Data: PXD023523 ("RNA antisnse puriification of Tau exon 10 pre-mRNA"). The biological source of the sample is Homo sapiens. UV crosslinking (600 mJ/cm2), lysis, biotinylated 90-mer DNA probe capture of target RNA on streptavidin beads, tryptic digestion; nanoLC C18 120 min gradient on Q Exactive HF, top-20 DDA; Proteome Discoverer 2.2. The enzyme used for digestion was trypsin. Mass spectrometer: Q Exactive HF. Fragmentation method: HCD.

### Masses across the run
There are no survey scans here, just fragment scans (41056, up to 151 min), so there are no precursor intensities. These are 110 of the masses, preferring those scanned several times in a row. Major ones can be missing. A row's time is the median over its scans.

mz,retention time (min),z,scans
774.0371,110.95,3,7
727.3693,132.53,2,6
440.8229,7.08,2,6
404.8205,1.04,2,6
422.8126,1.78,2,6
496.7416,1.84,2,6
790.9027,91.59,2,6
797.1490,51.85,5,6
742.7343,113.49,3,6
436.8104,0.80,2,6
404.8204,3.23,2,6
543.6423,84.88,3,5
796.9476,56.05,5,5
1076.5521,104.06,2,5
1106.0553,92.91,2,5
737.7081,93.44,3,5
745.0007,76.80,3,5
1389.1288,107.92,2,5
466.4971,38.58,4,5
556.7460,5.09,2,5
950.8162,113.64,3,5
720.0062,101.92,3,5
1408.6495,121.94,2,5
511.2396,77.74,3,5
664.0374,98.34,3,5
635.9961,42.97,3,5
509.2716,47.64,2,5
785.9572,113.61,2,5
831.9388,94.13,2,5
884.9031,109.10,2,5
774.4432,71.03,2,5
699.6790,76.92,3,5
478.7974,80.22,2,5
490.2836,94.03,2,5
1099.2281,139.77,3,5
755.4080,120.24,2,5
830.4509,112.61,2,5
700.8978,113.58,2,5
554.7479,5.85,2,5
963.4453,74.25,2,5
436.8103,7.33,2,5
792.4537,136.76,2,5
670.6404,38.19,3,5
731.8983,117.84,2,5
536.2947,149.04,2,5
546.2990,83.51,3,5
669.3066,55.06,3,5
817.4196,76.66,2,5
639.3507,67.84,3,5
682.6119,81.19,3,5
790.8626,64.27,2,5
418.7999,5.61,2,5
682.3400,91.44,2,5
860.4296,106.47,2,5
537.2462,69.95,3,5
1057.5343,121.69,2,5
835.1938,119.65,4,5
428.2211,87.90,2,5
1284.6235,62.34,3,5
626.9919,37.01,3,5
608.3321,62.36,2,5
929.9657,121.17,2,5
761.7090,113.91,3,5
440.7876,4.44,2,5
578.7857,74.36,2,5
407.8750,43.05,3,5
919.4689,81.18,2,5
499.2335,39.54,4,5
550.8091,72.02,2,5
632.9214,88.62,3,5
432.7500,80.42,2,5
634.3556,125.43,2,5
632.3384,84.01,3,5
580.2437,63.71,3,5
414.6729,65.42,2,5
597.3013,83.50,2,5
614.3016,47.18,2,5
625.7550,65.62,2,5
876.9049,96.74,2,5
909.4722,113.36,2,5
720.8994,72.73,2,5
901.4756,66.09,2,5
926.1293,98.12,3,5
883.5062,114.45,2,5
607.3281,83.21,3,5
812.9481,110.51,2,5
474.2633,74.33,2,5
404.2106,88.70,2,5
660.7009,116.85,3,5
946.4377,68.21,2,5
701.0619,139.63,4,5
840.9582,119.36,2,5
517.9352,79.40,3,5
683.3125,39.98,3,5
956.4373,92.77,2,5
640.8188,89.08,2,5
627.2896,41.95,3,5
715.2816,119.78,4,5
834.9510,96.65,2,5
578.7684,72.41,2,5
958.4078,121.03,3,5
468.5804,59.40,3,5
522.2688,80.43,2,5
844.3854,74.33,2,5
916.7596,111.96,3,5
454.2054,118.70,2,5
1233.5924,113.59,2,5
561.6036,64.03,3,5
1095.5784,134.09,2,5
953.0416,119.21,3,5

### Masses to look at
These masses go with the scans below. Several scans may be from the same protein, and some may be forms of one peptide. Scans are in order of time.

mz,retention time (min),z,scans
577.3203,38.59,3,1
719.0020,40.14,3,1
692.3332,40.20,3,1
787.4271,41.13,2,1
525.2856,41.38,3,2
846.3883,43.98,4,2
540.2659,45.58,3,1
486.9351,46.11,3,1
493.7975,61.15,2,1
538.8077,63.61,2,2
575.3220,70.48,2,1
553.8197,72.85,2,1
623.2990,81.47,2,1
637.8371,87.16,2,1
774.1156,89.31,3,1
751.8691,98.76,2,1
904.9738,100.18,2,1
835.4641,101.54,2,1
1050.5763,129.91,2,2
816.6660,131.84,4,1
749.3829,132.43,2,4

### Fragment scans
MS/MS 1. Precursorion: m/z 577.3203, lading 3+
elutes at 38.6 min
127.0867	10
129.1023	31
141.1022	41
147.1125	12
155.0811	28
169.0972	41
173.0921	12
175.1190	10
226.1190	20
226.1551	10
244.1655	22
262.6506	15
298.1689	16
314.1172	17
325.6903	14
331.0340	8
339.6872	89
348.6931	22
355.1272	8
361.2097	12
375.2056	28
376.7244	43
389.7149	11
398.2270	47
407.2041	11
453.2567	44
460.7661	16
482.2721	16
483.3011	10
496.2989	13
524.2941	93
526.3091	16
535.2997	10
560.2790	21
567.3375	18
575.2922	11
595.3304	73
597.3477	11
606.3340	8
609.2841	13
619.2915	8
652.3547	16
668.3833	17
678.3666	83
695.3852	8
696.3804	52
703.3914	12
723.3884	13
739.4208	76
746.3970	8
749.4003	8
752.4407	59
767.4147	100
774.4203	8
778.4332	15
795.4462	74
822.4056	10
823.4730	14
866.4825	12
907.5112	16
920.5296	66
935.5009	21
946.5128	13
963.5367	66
Peak assignments: 147.1125 [y1]; 526.3091 [y4]; 597.3477 [y5]; 795.4462 [y7]; 398.2270 [y7++]; 866.4825 [y8]; 963.5367 [y9]; 482.2721 [y9++]; 453.2567 [b5]; 524.2941 [b6]; 262.6506 [b6++]; 595.3304 [b7]; 298.1689 [b7++]; 696.3804 [b8]; 348.6931 [b8++]; 767.4147 [b9]; 935.5009 [b11]; 129.1023 [y1-H2O]; 389.7149 [y7-NH3++]; 946.5128 [y9-NH3]; 678.3666 [b8-H2O]; 339.6872 [b8-H2O++]; 749.4003 [b9-H2O]; 375.2056 [b9-H2O++]; 496.2989 [a6]; 567.3375 [a7]; 668.3833 [a8]; 739.4208 [a9]; 907.5112 [a11]; 141.1022 [internal AP-CO]; 155.0811 [internal AT-H2O]; 169.0972 [internal AP]; 173.0921 [internal AT]; 226.1190 [internal GAP]; 407.2041 [internal PTAH]; 575.2922 [internal PAPTAH]
Proposed sequence: RGAPAAATAPAPTAHK(carb)AK (85%)
From: Histone H1.10 (H1-10, Q92522)

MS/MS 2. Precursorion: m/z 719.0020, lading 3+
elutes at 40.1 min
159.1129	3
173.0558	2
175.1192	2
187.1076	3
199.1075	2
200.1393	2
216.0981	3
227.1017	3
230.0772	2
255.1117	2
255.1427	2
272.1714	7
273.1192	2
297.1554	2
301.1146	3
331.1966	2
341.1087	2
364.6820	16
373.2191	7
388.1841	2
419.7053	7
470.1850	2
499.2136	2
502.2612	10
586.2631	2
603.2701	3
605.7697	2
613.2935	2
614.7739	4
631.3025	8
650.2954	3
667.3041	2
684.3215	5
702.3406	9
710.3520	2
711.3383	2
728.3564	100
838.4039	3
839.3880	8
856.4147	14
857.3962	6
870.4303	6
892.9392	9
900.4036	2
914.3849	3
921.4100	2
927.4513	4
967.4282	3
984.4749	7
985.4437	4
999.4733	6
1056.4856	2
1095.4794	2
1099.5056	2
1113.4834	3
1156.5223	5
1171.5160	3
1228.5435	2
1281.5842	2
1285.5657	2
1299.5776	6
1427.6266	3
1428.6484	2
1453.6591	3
Peak assignments: 175.1192 [y1]; 272.1714 [y2]; 373.2191 [y3]; 502.2612 [y4]; 631.3025 [y5]; 728.3564 [y6]; 364.6820 [y6++]; 856.4147 [y7]; 927.4513 [y8]; 984.4749 [y9]; 1099.5056 [y10]; 1156.5223 [y11]; 1285.5657 [y12]; 1453.6591 [y14]; 187.1076 [b2]; 702.3406 [b7]; 870.4303 [b9]; 999.4733 [b10]; 1056.4856 [b11]; 1171.5160 [b12]; 586.2631 [b12++]; 1228.5435 [b13]; 614.7739 [b13++]; 1299.5776 [b14]; 650.2954 [b14++]; 1427.6266 [b15]; 255.1427 [y2-NH3]; 613.2935 [y5-H2O]; 710.3520 [y6-H2O]; 838.4039 [y7-H2O]; 839.3880 [y7-NH3]; 419.7053 [y7-H2O++]; 297.1554 [b3-H2O]; 605.7697 [b13-H2O++]; 159.1129 [a2]; 173.0558 [internal GD]; 199.1075 [internal TP]; 216.0981 [internal SQ]; 227.1017 [internal PE]; 230.0772 [internal GDG]; 273.1192 [internal SQG]; 301.1146 [internal GDGA]; 388.1841 [internal GSKD]; 470.1850 [internal PAEGD]
Proposed sequence: VSQGSKDPAEGDGAQPEETPR (99%)
From: Neutral alpha-glucosidase AB (GANAB, Q14697)

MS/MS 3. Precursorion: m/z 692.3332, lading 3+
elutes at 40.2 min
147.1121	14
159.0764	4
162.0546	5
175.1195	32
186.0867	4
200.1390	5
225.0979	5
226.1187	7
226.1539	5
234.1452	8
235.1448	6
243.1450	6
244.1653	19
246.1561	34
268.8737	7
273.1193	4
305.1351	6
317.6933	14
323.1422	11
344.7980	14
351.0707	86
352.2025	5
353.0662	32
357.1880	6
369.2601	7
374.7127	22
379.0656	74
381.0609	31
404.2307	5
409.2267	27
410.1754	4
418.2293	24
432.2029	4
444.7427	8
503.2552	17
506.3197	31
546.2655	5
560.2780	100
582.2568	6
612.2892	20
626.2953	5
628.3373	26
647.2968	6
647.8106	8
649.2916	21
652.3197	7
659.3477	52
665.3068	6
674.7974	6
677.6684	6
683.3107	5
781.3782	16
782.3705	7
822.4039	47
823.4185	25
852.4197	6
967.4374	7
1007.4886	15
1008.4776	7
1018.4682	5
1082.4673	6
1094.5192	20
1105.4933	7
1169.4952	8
Peak assignments: 147.1121 [y1]; 234.1452 [y2]; 781.3782 [y7]; 852.4197 [y8]; 967.4374 [y9]; 1082.4673 [y10]; 1169.4952 [y11]; 369.2601 [b3]; 506.3197 [b4]; 317.6933 [b5++]; 374.7127 [b6++]; 418.2293 [b7++]; 612.2892 [b11++]; 647.8106 [b12++]; 1018.4682 [y10-CH4SO]; 1105.4933 [y11-CH4SO]; 409.2267 [b7-H2O++]; 444.7427 [b8-H2O++]; 546.2655 [b10-NH3++]; 782.3705 [b15-H2O++]; 273.1193 [internal NSA]
Proposed sequence: RLVHQNSASDDAEASM(ox)ISK (99%)
From: Cullin-1 (CUL1, Q13616)

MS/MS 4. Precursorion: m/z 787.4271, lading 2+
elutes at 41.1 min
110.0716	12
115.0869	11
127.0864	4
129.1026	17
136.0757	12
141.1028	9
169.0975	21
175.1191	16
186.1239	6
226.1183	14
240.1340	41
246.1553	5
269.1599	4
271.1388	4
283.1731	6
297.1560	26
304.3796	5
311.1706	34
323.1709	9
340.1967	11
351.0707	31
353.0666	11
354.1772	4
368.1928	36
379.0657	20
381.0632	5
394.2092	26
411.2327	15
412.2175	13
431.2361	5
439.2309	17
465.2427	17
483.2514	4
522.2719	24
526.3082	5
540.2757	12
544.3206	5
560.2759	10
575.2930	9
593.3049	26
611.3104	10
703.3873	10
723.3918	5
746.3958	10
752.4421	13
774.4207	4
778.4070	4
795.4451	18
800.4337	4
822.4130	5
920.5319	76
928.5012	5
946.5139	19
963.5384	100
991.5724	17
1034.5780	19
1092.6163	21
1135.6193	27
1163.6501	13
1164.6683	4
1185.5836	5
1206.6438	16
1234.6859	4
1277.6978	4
Relative to scan 1, the neutral mass is about 156.10 Da lighter. Shared peaks include that scan's y4, y7 and y9. Shifted by that mass: scan 1's b5 to 297.1560 (b4 here), b6 to 368.1928 (b5 here), b7 to 439.2309 (b6 here), b8 to 540.2757 (b7 here), b9 to 611.3104 (b8 here).
Peak assignments: 526.3082 [y4]; 795.4451 [y7]; 963.5384 [y9]; 1034.5780 [y10]; 1135.6193 [y11]; 1206.6438 [y12]; 1277.6978 [y13]; 723.3918 [y15++]; 226.1183 [b3]; 297.1560 [b4]; 368.1928 [b5]; 439.2309 [b6]; 540.2757 [b7]; 611.3104 [b8]; 1185.5836 [b14]; 593.3049 [b14++]; 129.1026 [y1-H2O]; 946.5139 [y9-NH3]; 522.2719 [b7-H2O]; 269.1599 [a4]; 340.1967 [a5]; 411.2327 [a6]; 778.4070 [precursor-H2O++]; 141.1028 [internal AP-CO]; 169.0975 [internal AP]; 240.1340 [internal APA]; 311.1706 [internal APAA]; 412.2175 [internal PAAAT]; 575.2930 [internal PAPTAH]; 110.0716 [immonium H]
Proposed sequence: GAPAAATAPAPTAHK(carb)AK (80%)
From: Histone H1.10 (H1-10, Q92522), if the peptide is right

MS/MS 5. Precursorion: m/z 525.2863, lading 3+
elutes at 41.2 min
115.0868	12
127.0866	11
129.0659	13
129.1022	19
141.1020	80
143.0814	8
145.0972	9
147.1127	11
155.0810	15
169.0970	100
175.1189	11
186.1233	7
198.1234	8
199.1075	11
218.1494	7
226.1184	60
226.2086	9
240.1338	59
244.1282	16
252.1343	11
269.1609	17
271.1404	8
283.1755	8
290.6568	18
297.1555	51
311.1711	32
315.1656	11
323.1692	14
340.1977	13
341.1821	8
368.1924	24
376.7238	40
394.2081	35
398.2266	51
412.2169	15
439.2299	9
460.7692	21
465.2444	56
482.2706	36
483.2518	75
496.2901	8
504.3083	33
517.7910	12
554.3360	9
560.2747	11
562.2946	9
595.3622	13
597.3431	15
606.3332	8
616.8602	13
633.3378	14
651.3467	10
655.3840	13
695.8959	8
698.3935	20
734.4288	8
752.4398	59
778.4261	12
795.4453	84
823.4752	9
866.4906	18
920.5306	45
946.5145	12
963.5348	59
Compared with scan 1, this peptide measures about 156.10 Da lighter. Recurring here: scan 1's y1, y5, y7, y7++, y8, y9 and y9++. Moved by the same mass: that scan's b5 to 297.1555 (b4 here), b6 to 368.1924 (b5 here), b7 to 439.2299 (b6 here).
Peak assignments: 147.1127 [y1]; 218.1494 [y2]; 597.3431 [y5]; 698.3935 [y6]; 795.4453 [y7]; 398.2266 [y7++]; 866.4906 [y8]; 963.5348 [y9]; 482.2706 [y9++]; 517.7910 [y10++]; 129.0659 [b2]; 226.1184 [b3]; 297.1555 [b4]; 368.1924 [b5]; 439.2299 [b6]; 129.1022 [y1-H2O]; 778.4261 [y7-NH3]; 946.5145 [y9-NH3]; 198.1234 [a3]; 269.1609 [a4]; 340.1977 [a5]; 240.1338 [internal APA]; 244.1282 [internal AAT]; 311.1711 [internal APAA]; 315.1656 [internal AAAT]; 341.1821 [internal ATAP]; 412.2169 [internal PAAAT]; 483.2518 [internal PAAATA]
Proposed sequence: GAPAAATAPAPTAHK(carb)AK (75%)
From: Histone H1.10 (H1-10, Q92522), if the peptide is right

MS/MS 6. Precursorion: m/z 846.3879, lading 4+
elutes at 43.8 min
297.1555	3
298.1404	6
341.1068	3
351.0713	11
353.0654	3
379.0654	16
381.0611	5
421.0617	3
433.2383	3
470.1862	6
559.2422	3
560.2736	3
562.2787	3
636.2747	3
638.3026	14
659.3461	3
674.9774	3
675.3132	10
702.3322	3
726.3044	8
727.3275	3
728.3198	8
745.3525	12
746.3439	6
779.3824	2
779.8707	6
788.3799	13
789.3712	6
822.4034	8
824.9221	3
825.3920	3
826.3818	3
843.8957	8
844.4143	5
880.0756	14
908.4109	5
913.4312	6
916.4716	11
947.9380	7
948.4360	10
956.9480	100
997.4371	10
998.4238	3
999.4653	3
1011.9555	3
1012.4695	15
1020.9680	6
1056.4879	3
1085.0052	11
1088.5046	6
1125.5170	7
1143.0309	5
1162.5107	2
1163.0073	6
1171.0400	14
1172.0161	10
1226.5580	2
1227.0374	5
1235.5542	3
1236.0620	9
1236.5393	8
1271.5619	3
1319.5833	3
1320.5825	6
Peak assignments: 433.2383 [y4]; 562.2787 [y5]; 788.3799 [y7]; 916.4716 [y8]; 1088.5046 [y10]; 779.3824 [y14++]; 843.8957 [y15++]; 908.4109 [y16++]; 956.9480 [y17++]; 638.3026 [y17+++]; 1020.9680 [y18++]; 1056.4879 [y19++]; 1085.0052 [y20++]; 1171.0400 [y22++]; 1235.5542 [y23++]; 1319.5833 [y25++]; 880.0756 [y25+++]; 745.3525 [b7]; 913.4312 [b9]; 1271.5619 [b13]; 636.2747 [b13++]; 727.3275 [b21+++]; 947.9380 [y17-H2O++]; 948.4360 [y17-NH3++]; 1011.9555 [y18-H2O++]; 1012.4695 [y18-NH3++]; 1162.5107 [y22-NH3++]; 1226.5580 [y23-H2O++]; 1227.0374 [y23-NH3++]; 297.1555 [b3-H2O]; 298.1404 [b3-NH3]; 728.3198 [b7-NH3]; 470.1862 [internal PAEGD]; 1163.0073 [y22-NH3++ iso1]
Proposed sequence: VSQGSK(carb)DPAEGDGAQPEETPRDGDKPEETQGK (70%); (carb)-VSQGSKDPAEGDGAQPEETPRDGDKPEETQGK (10%)
The peaks do not settle the modification site.
From: Neutral alpha-glucosidase AB (GANAB, Q14697), if the peptide is right

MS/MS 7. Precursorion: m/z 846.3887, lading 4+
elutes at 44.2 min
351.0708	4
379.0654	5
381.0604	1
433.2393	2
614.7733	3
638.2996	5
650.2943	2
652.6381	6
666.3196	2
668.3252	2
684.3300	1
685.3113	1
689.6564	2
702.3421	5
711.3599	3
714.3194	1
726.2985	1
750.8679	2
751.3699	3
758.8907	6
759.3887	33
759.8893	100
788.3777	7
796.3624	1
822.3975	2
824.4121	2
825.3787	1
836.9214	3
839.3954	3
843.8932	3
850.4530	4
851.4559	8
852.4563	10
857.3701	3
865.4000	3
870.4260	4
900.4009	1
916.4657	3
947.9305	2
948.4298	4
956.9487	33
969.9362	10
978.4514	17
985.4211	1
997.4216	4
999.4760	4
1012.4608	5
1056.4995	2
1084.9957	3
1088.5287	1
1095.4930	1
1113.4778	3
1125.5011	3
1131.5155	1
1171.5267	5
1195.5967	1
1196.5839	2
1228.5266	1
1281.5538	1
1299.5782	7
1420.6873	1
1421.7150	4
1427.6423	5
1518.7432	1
Peak assignments: no ion series assigned
Proposed sequence: unidentified

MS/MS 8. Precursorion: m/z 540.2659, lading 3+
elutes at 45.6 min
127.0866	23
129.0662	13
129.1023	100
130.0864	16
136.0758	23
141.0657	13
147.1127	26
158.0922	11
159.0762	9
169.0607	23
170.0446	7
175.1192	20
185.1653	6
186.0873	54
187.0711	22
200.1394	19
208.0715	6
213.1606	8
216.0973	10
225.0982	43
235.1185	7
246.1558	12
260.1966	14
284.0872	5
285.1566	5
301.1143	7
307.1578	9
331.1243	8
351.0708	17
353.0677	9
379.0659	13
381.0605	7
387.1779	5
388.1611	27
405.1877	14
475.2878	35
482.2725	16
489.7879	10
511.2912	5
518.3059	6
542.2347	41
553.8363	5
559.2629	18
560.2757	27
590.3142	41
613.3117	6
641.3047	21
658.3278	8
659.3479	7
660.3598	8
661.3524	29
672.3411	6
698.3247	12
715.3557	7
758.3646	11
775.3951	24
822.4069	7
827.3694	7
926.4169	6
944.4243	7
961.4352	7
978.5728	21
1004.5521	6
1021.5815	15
Peak assignments: 147.1127 [y1]; 260.1966 [y2]; 475.2878 [y4]; 590.3142 [y5]; 661.3524 [y6]; 775.3951 [y7]; 225.0982 [b2]; 388.1611 [b3]; 559.2629 [b4]; 658.3278 [b5]; 715.3557 [b6]; 129.1023 [y1-H2O]; 130.0864 [y1-NH3]; 758.3646 [y7-NH3]; 944.4243 [y9-NH3]; 542.2347 [b4-NH3]; 641.3047 [b5-NH3]; 698.3247 [b6-NH3]; 827.3694 [b7-NH3]; 301.1143 [internal GEN]; 331.1243 [internal DSQ]; 136.0758 [immonium Y]
Proposed sequence: SHYK(carb)VGENADSQIK (90%)
From: Histone H1.0 (H1-0, P07305)

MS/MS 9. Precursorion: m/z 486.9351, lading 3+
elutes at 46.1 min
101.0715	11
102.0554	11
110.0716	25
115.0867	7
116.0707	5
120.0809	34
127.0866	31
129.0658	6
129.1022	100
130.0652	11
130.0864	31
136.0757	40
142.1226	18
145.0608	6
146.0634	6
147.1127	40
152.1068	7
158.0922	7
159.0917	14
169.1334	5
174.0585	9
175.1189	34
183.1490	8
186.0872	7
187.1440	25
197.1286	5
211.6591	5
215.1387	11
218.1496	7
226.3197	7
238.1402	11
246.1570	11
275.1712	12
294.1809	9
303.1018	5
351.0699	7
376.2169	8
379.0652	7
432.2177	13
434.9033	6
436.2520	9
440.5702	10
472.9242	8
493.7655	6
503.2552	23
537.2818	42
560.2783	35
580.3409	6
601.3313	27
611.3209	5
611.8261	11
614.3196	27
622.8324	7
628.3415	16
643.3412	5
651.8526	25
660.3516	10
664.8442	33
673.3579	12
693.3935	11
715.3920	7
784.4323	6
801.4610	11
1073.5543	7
Peak assignments: 147.1127 [y1]; 218.1496 [y2]; 275.1712 [y3]; 376.2169 [y4]; 715.3920 [y7]; 436.2520 [y8++]; 493.7655 [y9++]; 1073.5543 [y10]; 537.2818 [y10++]; 622.8324 [y11++]; 673.3579 [y12++]; 215.1387 [b2]; 129.1022 [y1-H2O]; 130.0864 [y1-NH3]; 614.3196 [y11-NH3++]; 664.8442 [y12-NH3++]; 197.1286 [b2-H2O]; 187.1440 [a2]; 102.0554 [immonium E]
Proposed sequence: LTK(carb)SDRPELTGAK (90%)
From: Electron transfer flavoprotein subunit alpha, mitochondrial (ETFA, P13804)

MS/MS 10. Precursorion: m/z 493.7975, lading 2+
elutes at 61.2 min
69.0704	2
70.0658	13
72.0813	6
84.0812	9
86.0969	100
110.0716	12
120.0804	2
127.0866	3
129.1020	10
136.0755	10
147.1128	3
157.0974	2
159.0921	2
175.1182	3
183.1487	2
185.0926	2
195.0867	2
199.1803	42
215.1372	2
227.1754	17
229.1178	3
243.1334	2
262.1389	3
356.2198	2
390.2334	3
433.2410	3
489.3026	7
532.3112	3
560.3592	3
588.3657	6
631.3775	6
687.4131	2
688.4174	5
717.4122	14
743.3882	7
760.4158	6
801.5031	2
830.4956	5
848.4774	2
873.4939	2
Peak assignments: 147.1128 [y1]; 262.1389 [y2]; 433.2410 [y3]; 532.3112 [y4]; 631.3775 [y5]; 760.4158 [y6]; 873.4939 [y7]; 227.1754 [b2]; 356.2198 [b3]; 129.1020 [y1-H2O]; 743.3882 [y6-NH3]; 199.1803 [a2]; 215.1372 [internal LE-CO]; 229.1178 [internal EV]; 243.1334 [internal LE]; 72.0813 [immonium V]; 84.0812 [immonium K-NH3]; 86.0969 [immonium L/I]
Proposed sequence: ILEVVK(carb)DK (85%)
From: Cytochrome c oxidase subunit 5A, mitochondrial (COX5A, P20674)

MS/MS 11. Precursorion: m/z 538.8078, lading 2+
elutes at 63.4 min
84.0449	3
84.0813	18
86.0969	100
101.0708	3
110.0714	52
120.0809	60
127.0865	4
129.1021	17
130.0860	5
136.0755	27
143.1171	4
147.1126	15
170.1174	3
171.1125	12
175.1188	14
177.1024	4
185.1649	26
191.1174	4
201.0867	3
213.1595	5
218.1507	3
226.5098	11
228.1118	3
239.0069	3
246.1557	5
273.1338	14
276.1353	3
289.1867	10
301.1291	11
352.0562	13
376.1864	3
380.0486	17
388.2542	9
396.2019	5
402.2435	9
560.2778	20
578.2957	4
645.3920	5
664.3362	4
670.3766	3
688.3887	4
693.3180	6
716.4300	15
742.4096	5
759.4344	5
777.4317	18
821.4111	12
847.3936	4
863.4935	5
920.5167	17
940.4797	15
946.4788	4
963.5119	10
Peak assignments: no ion series assigned
Proposed sequence: not identified

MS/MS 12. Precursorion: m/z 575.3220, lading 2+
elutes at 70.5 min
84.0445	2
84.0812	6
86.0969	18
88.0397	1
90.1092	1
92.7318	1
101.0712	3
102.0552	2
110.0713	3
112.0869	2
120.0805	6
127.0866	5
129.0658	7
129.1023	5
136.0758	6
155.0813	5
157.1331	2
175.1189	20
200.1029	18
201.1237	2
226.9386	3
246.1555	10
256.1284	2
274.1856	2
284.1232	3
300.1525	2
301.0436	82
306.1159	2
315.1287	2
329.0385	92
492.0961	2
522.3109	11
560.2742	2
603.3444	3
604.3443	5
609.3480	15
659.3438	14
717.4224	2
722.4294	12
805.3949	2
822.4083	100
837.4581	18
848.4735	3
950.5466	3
Peak assignments: 175.1189 [y1]; 522.3109 [y4]; 609.3480 [y5]; 722.4294 [y6]; 837.4581 [y7]; 950.5466 [y8]; 129.0658 [b2]; 200.1029 [b3]; 101.0712 [a2]; 86.0969 [immonium L/I]; 88.0397 [immonium D]; 110.0713 [immonium H]; 112.0869 [immonium R-NH3]
Proposed sequence: GAALDLSPLHR (99%)
From: Receptor for retinol uptake STRA6 (STRA6, Q9BX79)

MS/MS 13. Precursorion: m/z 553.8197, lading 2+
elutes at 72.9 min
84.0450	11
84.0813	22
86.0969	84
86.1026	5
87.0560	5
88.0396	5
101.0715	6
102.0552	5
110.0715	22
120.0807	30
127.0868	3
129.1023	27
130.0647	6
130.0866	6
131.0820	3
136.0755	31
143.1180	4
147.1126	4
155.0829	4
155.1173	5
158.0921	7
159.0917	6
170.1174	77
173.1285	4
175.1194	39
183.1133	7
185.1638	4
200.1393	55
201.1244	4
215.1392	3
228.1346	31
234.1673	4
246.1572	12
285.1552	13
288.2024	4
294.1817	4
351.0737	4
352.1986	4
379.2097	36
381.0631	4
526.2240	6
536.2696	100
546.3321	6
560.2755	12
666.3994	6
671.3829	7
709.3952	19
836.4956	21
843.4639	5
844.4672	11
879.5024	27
Peak assignments: 175.1194 [y1]; 546.3321 [y4]; 709.3952 [y5]; 879.5024 [y7]; 228.1346 [b2]; 285.1552 [b3]; 158.0921 [y1-NH3]; 87.0560 [a1]; 200.1393 [a2]; 86.0969 [immonium L/I]; 136.0755 [immonium Y]
Proposed sequence: NLGLYVK(carb)TR (85%)
From: Neutral alpha-glucosidase AB (GANAB, Q14697)

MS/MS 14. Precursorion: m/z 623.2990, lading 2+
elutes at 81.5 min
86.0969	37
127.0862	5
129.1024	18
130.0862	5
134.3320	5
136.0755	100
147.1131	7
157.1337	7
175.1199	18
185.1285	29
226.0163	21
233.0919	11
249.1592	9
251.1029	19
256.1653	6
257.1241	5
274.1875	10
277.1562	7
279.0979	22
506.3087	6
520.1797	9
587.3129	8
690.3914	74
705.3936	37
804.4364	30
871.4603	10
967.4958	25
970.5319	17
Peak assignments: 175.1199 [y1]; 506.3087 [y4]; 690.3914 [y6]; 804.4364 [y7]; 967.4958 [y8]; 279.0979 [b2]; 251.1029 [a2]; 157.1337 [internal AI-CO]; 185.1285 [internal AI]; 86.0969 [immonium L/I]; 136.0755 [immonium Y]
Proposed sequence: YDYNPSFAIR (99%)
From: 5'-nucleotidase domain-containing protein 2 (NT5DC2, Q9H857)

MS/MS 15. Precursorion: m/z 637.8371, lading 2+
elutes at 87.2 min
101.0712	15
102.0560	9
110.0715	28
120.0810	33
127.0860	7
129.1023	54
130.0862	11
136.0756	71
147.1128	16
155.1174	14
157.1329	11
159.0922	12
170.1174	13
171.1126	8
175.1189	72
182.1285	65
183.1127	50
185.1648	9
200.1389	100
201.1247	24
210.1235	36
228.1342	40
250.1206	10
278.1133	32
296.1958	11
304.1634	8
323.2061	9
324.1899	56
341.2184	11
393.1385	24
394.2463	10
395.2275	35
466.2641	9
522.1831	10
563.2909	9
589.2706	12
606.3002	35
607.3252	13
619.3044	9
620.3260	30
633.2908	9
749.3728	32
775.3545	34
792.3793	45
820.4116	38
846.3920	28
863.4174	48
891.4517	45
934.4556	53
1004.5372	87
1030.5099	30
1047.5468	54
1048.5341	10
Peak assignments: 175.1189 [y1]; 304.1634 [y2]; 606.3002 [y4]; 792.3793 [y5]; 863.4174 [y6]; 934.4556 [y7]; 1047.5468 [y8]; 228.1342 [b2]; 341.2184 [b3]; 589.2706 [y4-NH3]; 775.3545 [y5-NH3]; 846.3920 [y6-NH3]; 1030.5099 [y8-NH3]; 210.1235 [b2-H2O]; 323.2061 [b3-H2O]; 324.1899 [b3-NH3]; 394.2463 [b4-H2O]; 395.2275 [b4-NH3]; 466.2641 [b5-NH3]; 101.0712 [a1]; 200.1389 [a2]; 102.0560 [immonium E]; 159.0922 [immonium W]
Proposed sequence: QVLAAWMK(carb)ER (85%)
From: 5'-nucleotidase domain-containing protein 2 (NT5DC2, Q9H857)

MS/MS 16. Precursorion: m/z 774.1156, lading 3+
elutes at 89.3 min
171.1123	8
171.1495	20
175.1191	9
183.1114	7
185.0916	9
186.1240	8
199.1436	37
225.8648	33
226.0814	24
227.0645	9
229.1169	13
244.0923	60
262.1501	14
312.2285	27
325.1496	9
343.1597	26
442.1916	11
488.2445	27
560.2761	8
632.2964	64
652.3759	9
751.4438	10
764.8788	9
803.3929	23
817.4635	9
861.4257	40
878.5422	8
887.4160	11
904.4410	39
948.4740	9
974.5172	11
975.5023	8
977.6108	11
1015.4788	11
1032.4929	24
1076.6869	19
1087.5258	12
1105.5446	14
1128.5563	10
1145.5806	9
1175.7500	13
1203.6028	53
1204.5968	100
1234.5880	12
Peak assignments: 175.1191 [y1]; 262.1501 [y2]; 488.2445 [y4]; 632.2964 [y6]; 803.3929 [y7]; 904.4410 [y8]; 1032.4929 [y9]; 1145.5806 [y10]; 199.1436 [b2]; 312.2285 [b3]; 977.6108 [b11]; 1076.6869 [b12]; 1175.7500 [b13]; 887.4160 [y8-NH3]; 1015.4788 [y9-NH3]; 1128.5563 [y10-NH3]; 171.1495 [a2]; 171.1123 [internal IG]; 185.0916 [internal SP]; 186.1240 [internal GK]
Proposed sequence: VVIIGAGKPAAVVLQTK(carb)GSPESR (90%)
From: Neutral alpha-glucosidase AB (GANAB, Q14697)

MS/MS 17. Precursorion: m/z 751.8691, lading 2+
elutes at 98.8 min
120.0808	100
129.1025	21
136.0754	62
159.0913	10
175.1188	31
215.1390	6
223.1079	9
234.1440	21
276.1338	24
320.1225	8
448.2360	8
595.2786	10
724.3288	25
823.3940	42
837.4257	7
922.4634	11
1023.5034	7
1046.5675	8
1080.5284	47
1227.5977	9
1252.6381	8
Peak assignments: 175.1188 [y1]; 595.2786 [y5]; 724.3288 [y6]; 823.3940 [y7]; 922.4634 [y8]; 1023.5034 [y9]; 1080.5284 [y10]; 1227.5977 [y11]; 276.1338 [b3]; 120.0808 [immonium F]; 136.0754 [immonium Y]
Proposed sequence: AGFFGTVVEYGAER (99%)
From: DnaJ homolog subfamily C member 11 (DNAJC11, Q9NVH1)

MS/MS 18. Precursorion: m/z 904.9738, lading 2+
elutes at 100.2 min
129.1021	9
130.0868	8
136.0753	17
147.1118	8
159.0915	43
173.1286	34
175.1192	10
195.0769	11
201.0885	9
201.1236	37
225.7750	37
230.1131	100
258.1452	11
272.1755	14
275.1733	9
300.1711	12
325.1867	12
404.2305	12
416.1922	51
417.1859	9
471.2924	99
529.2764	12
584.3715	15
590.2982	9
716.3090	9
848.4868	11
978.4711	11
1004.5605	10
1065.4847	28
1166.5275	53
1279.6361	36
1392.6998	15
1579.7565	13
Peak assignments: 147.1118 [y1]; 275.1733 [y2]; 471.2924 [y4]; 584.3715 [y5]; 848.4868 [y7]; 201.1236 [b2]; 129.1021 [y1-H2O]; 130.0868 [y1-NH3]; 258.1452 [y2-NH3]; 173.1286 [a2]; 325.1867 [internal PVQ]; 136.0753 [immonium Y]
Proposed sequence: SLEAEGFQVTYLPVQK (90%)
From: Cysteine desulfurase (NFS1, Q9Y697)

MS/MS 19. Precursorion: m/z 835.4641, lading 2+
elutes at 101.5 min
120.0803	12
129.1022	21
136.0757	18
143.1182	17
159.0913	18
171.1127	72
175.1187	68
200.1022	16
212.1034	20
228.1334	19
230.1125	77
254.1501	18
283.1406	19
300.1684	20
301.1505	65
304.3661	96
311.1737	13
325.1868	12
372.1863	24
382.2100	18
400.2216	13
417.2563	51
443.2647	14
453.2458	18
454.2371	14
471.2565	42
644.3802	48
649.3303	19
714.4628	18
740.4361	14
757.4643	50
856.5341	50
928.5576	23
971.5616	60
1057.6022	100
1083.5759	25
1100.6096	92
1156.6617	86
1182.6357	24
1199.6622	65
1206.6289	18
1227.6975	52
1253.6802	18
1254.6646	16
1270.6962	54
Peak assignments: 175.1187 [y1]; 417.2563 [y3]; 644.3802 [y5]; 757.4643 [y6]; 856.5341 [y7]; 971.5616 [y8]; 1100.6096 [y9]; 1199.6622 [y10]; 1270.6962 [y11]; 171.1127 [b2]; 400.2216 [b4]; 471.2565 [b5]; 1253.6802 [b12]; 740.4361 [y6-NH3]; 1083.5759 [y9-NH3]; 1182.6357 [y10-NH3]; 254.1501 [b3-H2O]; 382.2100 [b4-H2O]; 453.2458 [b5-H2O]; 454.2371 [b5-NH3]; 143.1182 [a2]; 200.1022 [internal QA]; 212.1034 [internal TQ-H2O]; 228.1334 [internal LN]; 230.1125 [internal TQ]; 283.1406 [internal ATQ-H2O]; 301.1505 [internal ATQ]; 372.1863 [internal ATQA]
Proposed sequence: VATQAVEDVLNIAK(carb)R (90%)
From: NAD kinase 2, mitochondrial (NADK2, Q4G0N4)

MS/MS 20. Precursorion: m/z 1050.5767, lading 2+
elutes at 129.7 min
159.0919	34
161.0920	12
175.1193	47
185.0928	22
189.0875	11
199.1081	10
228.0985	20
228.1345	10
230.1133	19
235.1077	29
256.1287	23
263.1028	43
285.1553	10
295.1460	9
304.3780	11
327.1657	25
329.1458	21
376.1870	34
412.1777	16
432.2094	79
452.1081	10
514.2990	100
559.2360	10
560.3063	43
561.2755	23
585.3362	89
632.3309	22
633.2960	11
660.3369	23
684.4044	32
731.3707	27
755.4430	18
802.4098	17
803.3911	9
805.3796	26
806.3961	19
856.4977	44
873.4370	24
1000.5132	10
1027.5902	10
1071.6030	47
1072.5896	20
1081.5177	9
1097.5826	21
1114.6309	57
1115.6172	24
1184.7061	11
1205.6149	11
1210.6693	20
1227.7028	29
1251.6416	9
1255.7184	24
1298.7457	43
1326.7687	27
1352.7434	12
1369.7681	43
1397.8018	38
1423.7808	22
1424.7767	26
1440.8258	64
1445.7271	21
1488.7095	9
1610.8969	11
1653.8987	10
Peak assignments: 175.1193 [y1]; 514.2990 [y4]; 585.3362 [y5]; 684.4044 [y6]; 755.4430 [y7]; 856.4977 [y8]; 1027.5902 [y9]; 1114.6309 [y10]; 1227.7028 [y11]; 1298.7457 [y12]; 1369.7681 [y13]; 1440.8258 [y14]; 263.1028 [b2]; 376.1870 [b3]; 660.3369 [b7]; 731.3707 [b8]; 802.4098 [b9]; 873.4370 [b10]; 1210.6693 [y11-NH3]; 1352.7434 [y13-NH3]; 1423.7808 [y14-NH3]; 235.1077 [a2]; 228.1345 [internal GVA]; 285.1553 [internal AGGV]; 1424.7767 [y14-NH3 iso1]
Proposed sequence: DFLAGGVAAAISK(carb)TAVAPIER (90%)
From: ADP/ATP translocase 2 (SLC25A5, P05141)

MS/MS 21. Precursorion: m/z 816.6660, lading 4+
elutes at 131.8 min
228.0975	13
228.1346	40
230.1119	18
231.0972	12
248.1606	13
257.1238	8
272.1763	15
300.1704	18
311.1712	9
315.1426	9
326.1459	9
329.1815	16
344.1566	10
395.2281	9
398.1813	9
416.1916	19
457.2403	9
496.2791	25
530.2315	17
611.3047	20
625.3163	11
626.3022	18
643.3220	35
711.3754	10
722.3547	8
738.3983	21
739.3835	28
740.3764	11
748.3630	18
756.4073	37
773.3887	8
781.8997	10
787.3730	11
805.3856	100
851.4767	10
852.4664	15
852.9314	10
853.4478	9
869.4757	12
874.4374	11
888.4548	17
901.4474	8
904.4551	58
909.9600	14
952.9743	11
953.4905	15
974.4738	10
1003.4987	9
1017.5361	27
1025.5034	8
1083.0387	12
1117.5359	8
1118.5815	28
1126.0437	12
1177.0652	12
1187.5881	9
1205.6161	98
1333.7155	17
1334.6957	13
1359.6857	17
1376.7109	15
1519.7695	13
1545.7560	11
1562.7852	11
Peak assignments: no ion series assigned
Proposed sequence: not identified

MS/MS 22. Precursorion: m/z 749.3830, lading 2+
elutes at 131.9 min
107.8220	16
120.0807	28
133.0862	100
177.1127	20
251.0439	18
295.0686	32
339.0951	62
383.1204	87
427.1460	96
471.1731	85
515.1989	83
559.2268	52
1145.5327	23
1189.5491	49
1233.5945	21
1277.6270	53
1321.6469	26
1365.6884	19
Peak assignments: no ion series assigned
Proposed sequence: unassigned

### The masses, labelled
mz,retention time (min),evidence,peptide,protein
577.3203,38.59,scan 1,RGAPAAATAPAPTAHK(carb)AK,H1-10
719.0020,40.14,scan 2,VSQGSKDPAEGDGAQPEETPR,GANAB
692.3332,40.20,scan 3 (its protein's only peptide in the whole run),RLVHQNSASDDAEASM(ox)ISK,CUL1 (rests on one peptide)
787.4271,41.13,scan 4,GAPAAATAPAPTAHK(carb)AK (uncertain),"H1-10, if the peptide is right"
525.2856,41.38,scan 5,GAPAAATAPAPTAHK(carb)AK (uncertain),"H1-10, if the peptide is right"
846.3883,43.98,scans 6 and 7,VSQGSK(carb)DPAEGDGAQPEETPRDGDKPEETQGK (uncertain),"GANAB, if the peptide is right"
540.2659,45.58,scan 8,SHYK(carb)VGENADSQIK,H1-0
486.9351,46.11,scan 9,LTK(carb)SDRPELTGAK,ETFA
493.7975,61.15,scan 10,ILEVVK(carb)DK,COX5A
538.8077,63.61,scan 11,not assigned,-
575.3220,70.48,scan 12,GAALDLSPLHR,STRA6
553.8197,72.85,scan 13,NLGLYVK(carb)TR,GANAB
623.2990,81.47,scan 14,YDYNPSFAIR,NT5DC2
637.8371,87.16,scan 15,QVLAAWMK(carb)ER,NT5DC2
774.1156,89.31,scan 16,VVIIGAGKPAAVVLQTK(carb)GSPESR,GANAB
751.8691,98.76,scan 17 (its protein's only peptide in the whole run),AGFFGTVVEYGAER,DNAJC11 (rests on one peptide)
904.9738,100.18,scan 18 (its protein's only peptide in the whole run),SLEAEGFQVTYLPVQK,NFS1 (rests on one peptide)
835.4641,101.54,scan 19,VATQAVEDVLNIAK(carb)R,NADK2
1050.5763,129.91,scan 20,DFLAGGVAAAISK(carb)TAVAPIER,SLC25A5
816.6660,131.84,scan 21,not assigned,-
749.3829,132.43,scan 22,"probably an ethoxylated polymer, in a series with steps of C2H4O",-

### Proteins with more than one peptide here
- Scans 2, 13 and 16: 3 peptides of Neutral alpha-glucosidase AB (GANAB, Q14697). These scans cover residues 186-206, 485-493 and 892-914 of its 944 residues. Scan 6 may belong here too.
- Scans 14 and 15: 2 peptides of 5'-nucleotidase domain-containing protein 2 (NT5DC2, Q9H857). These scans cover residues 110-119 and 421-430 of its 520 residues.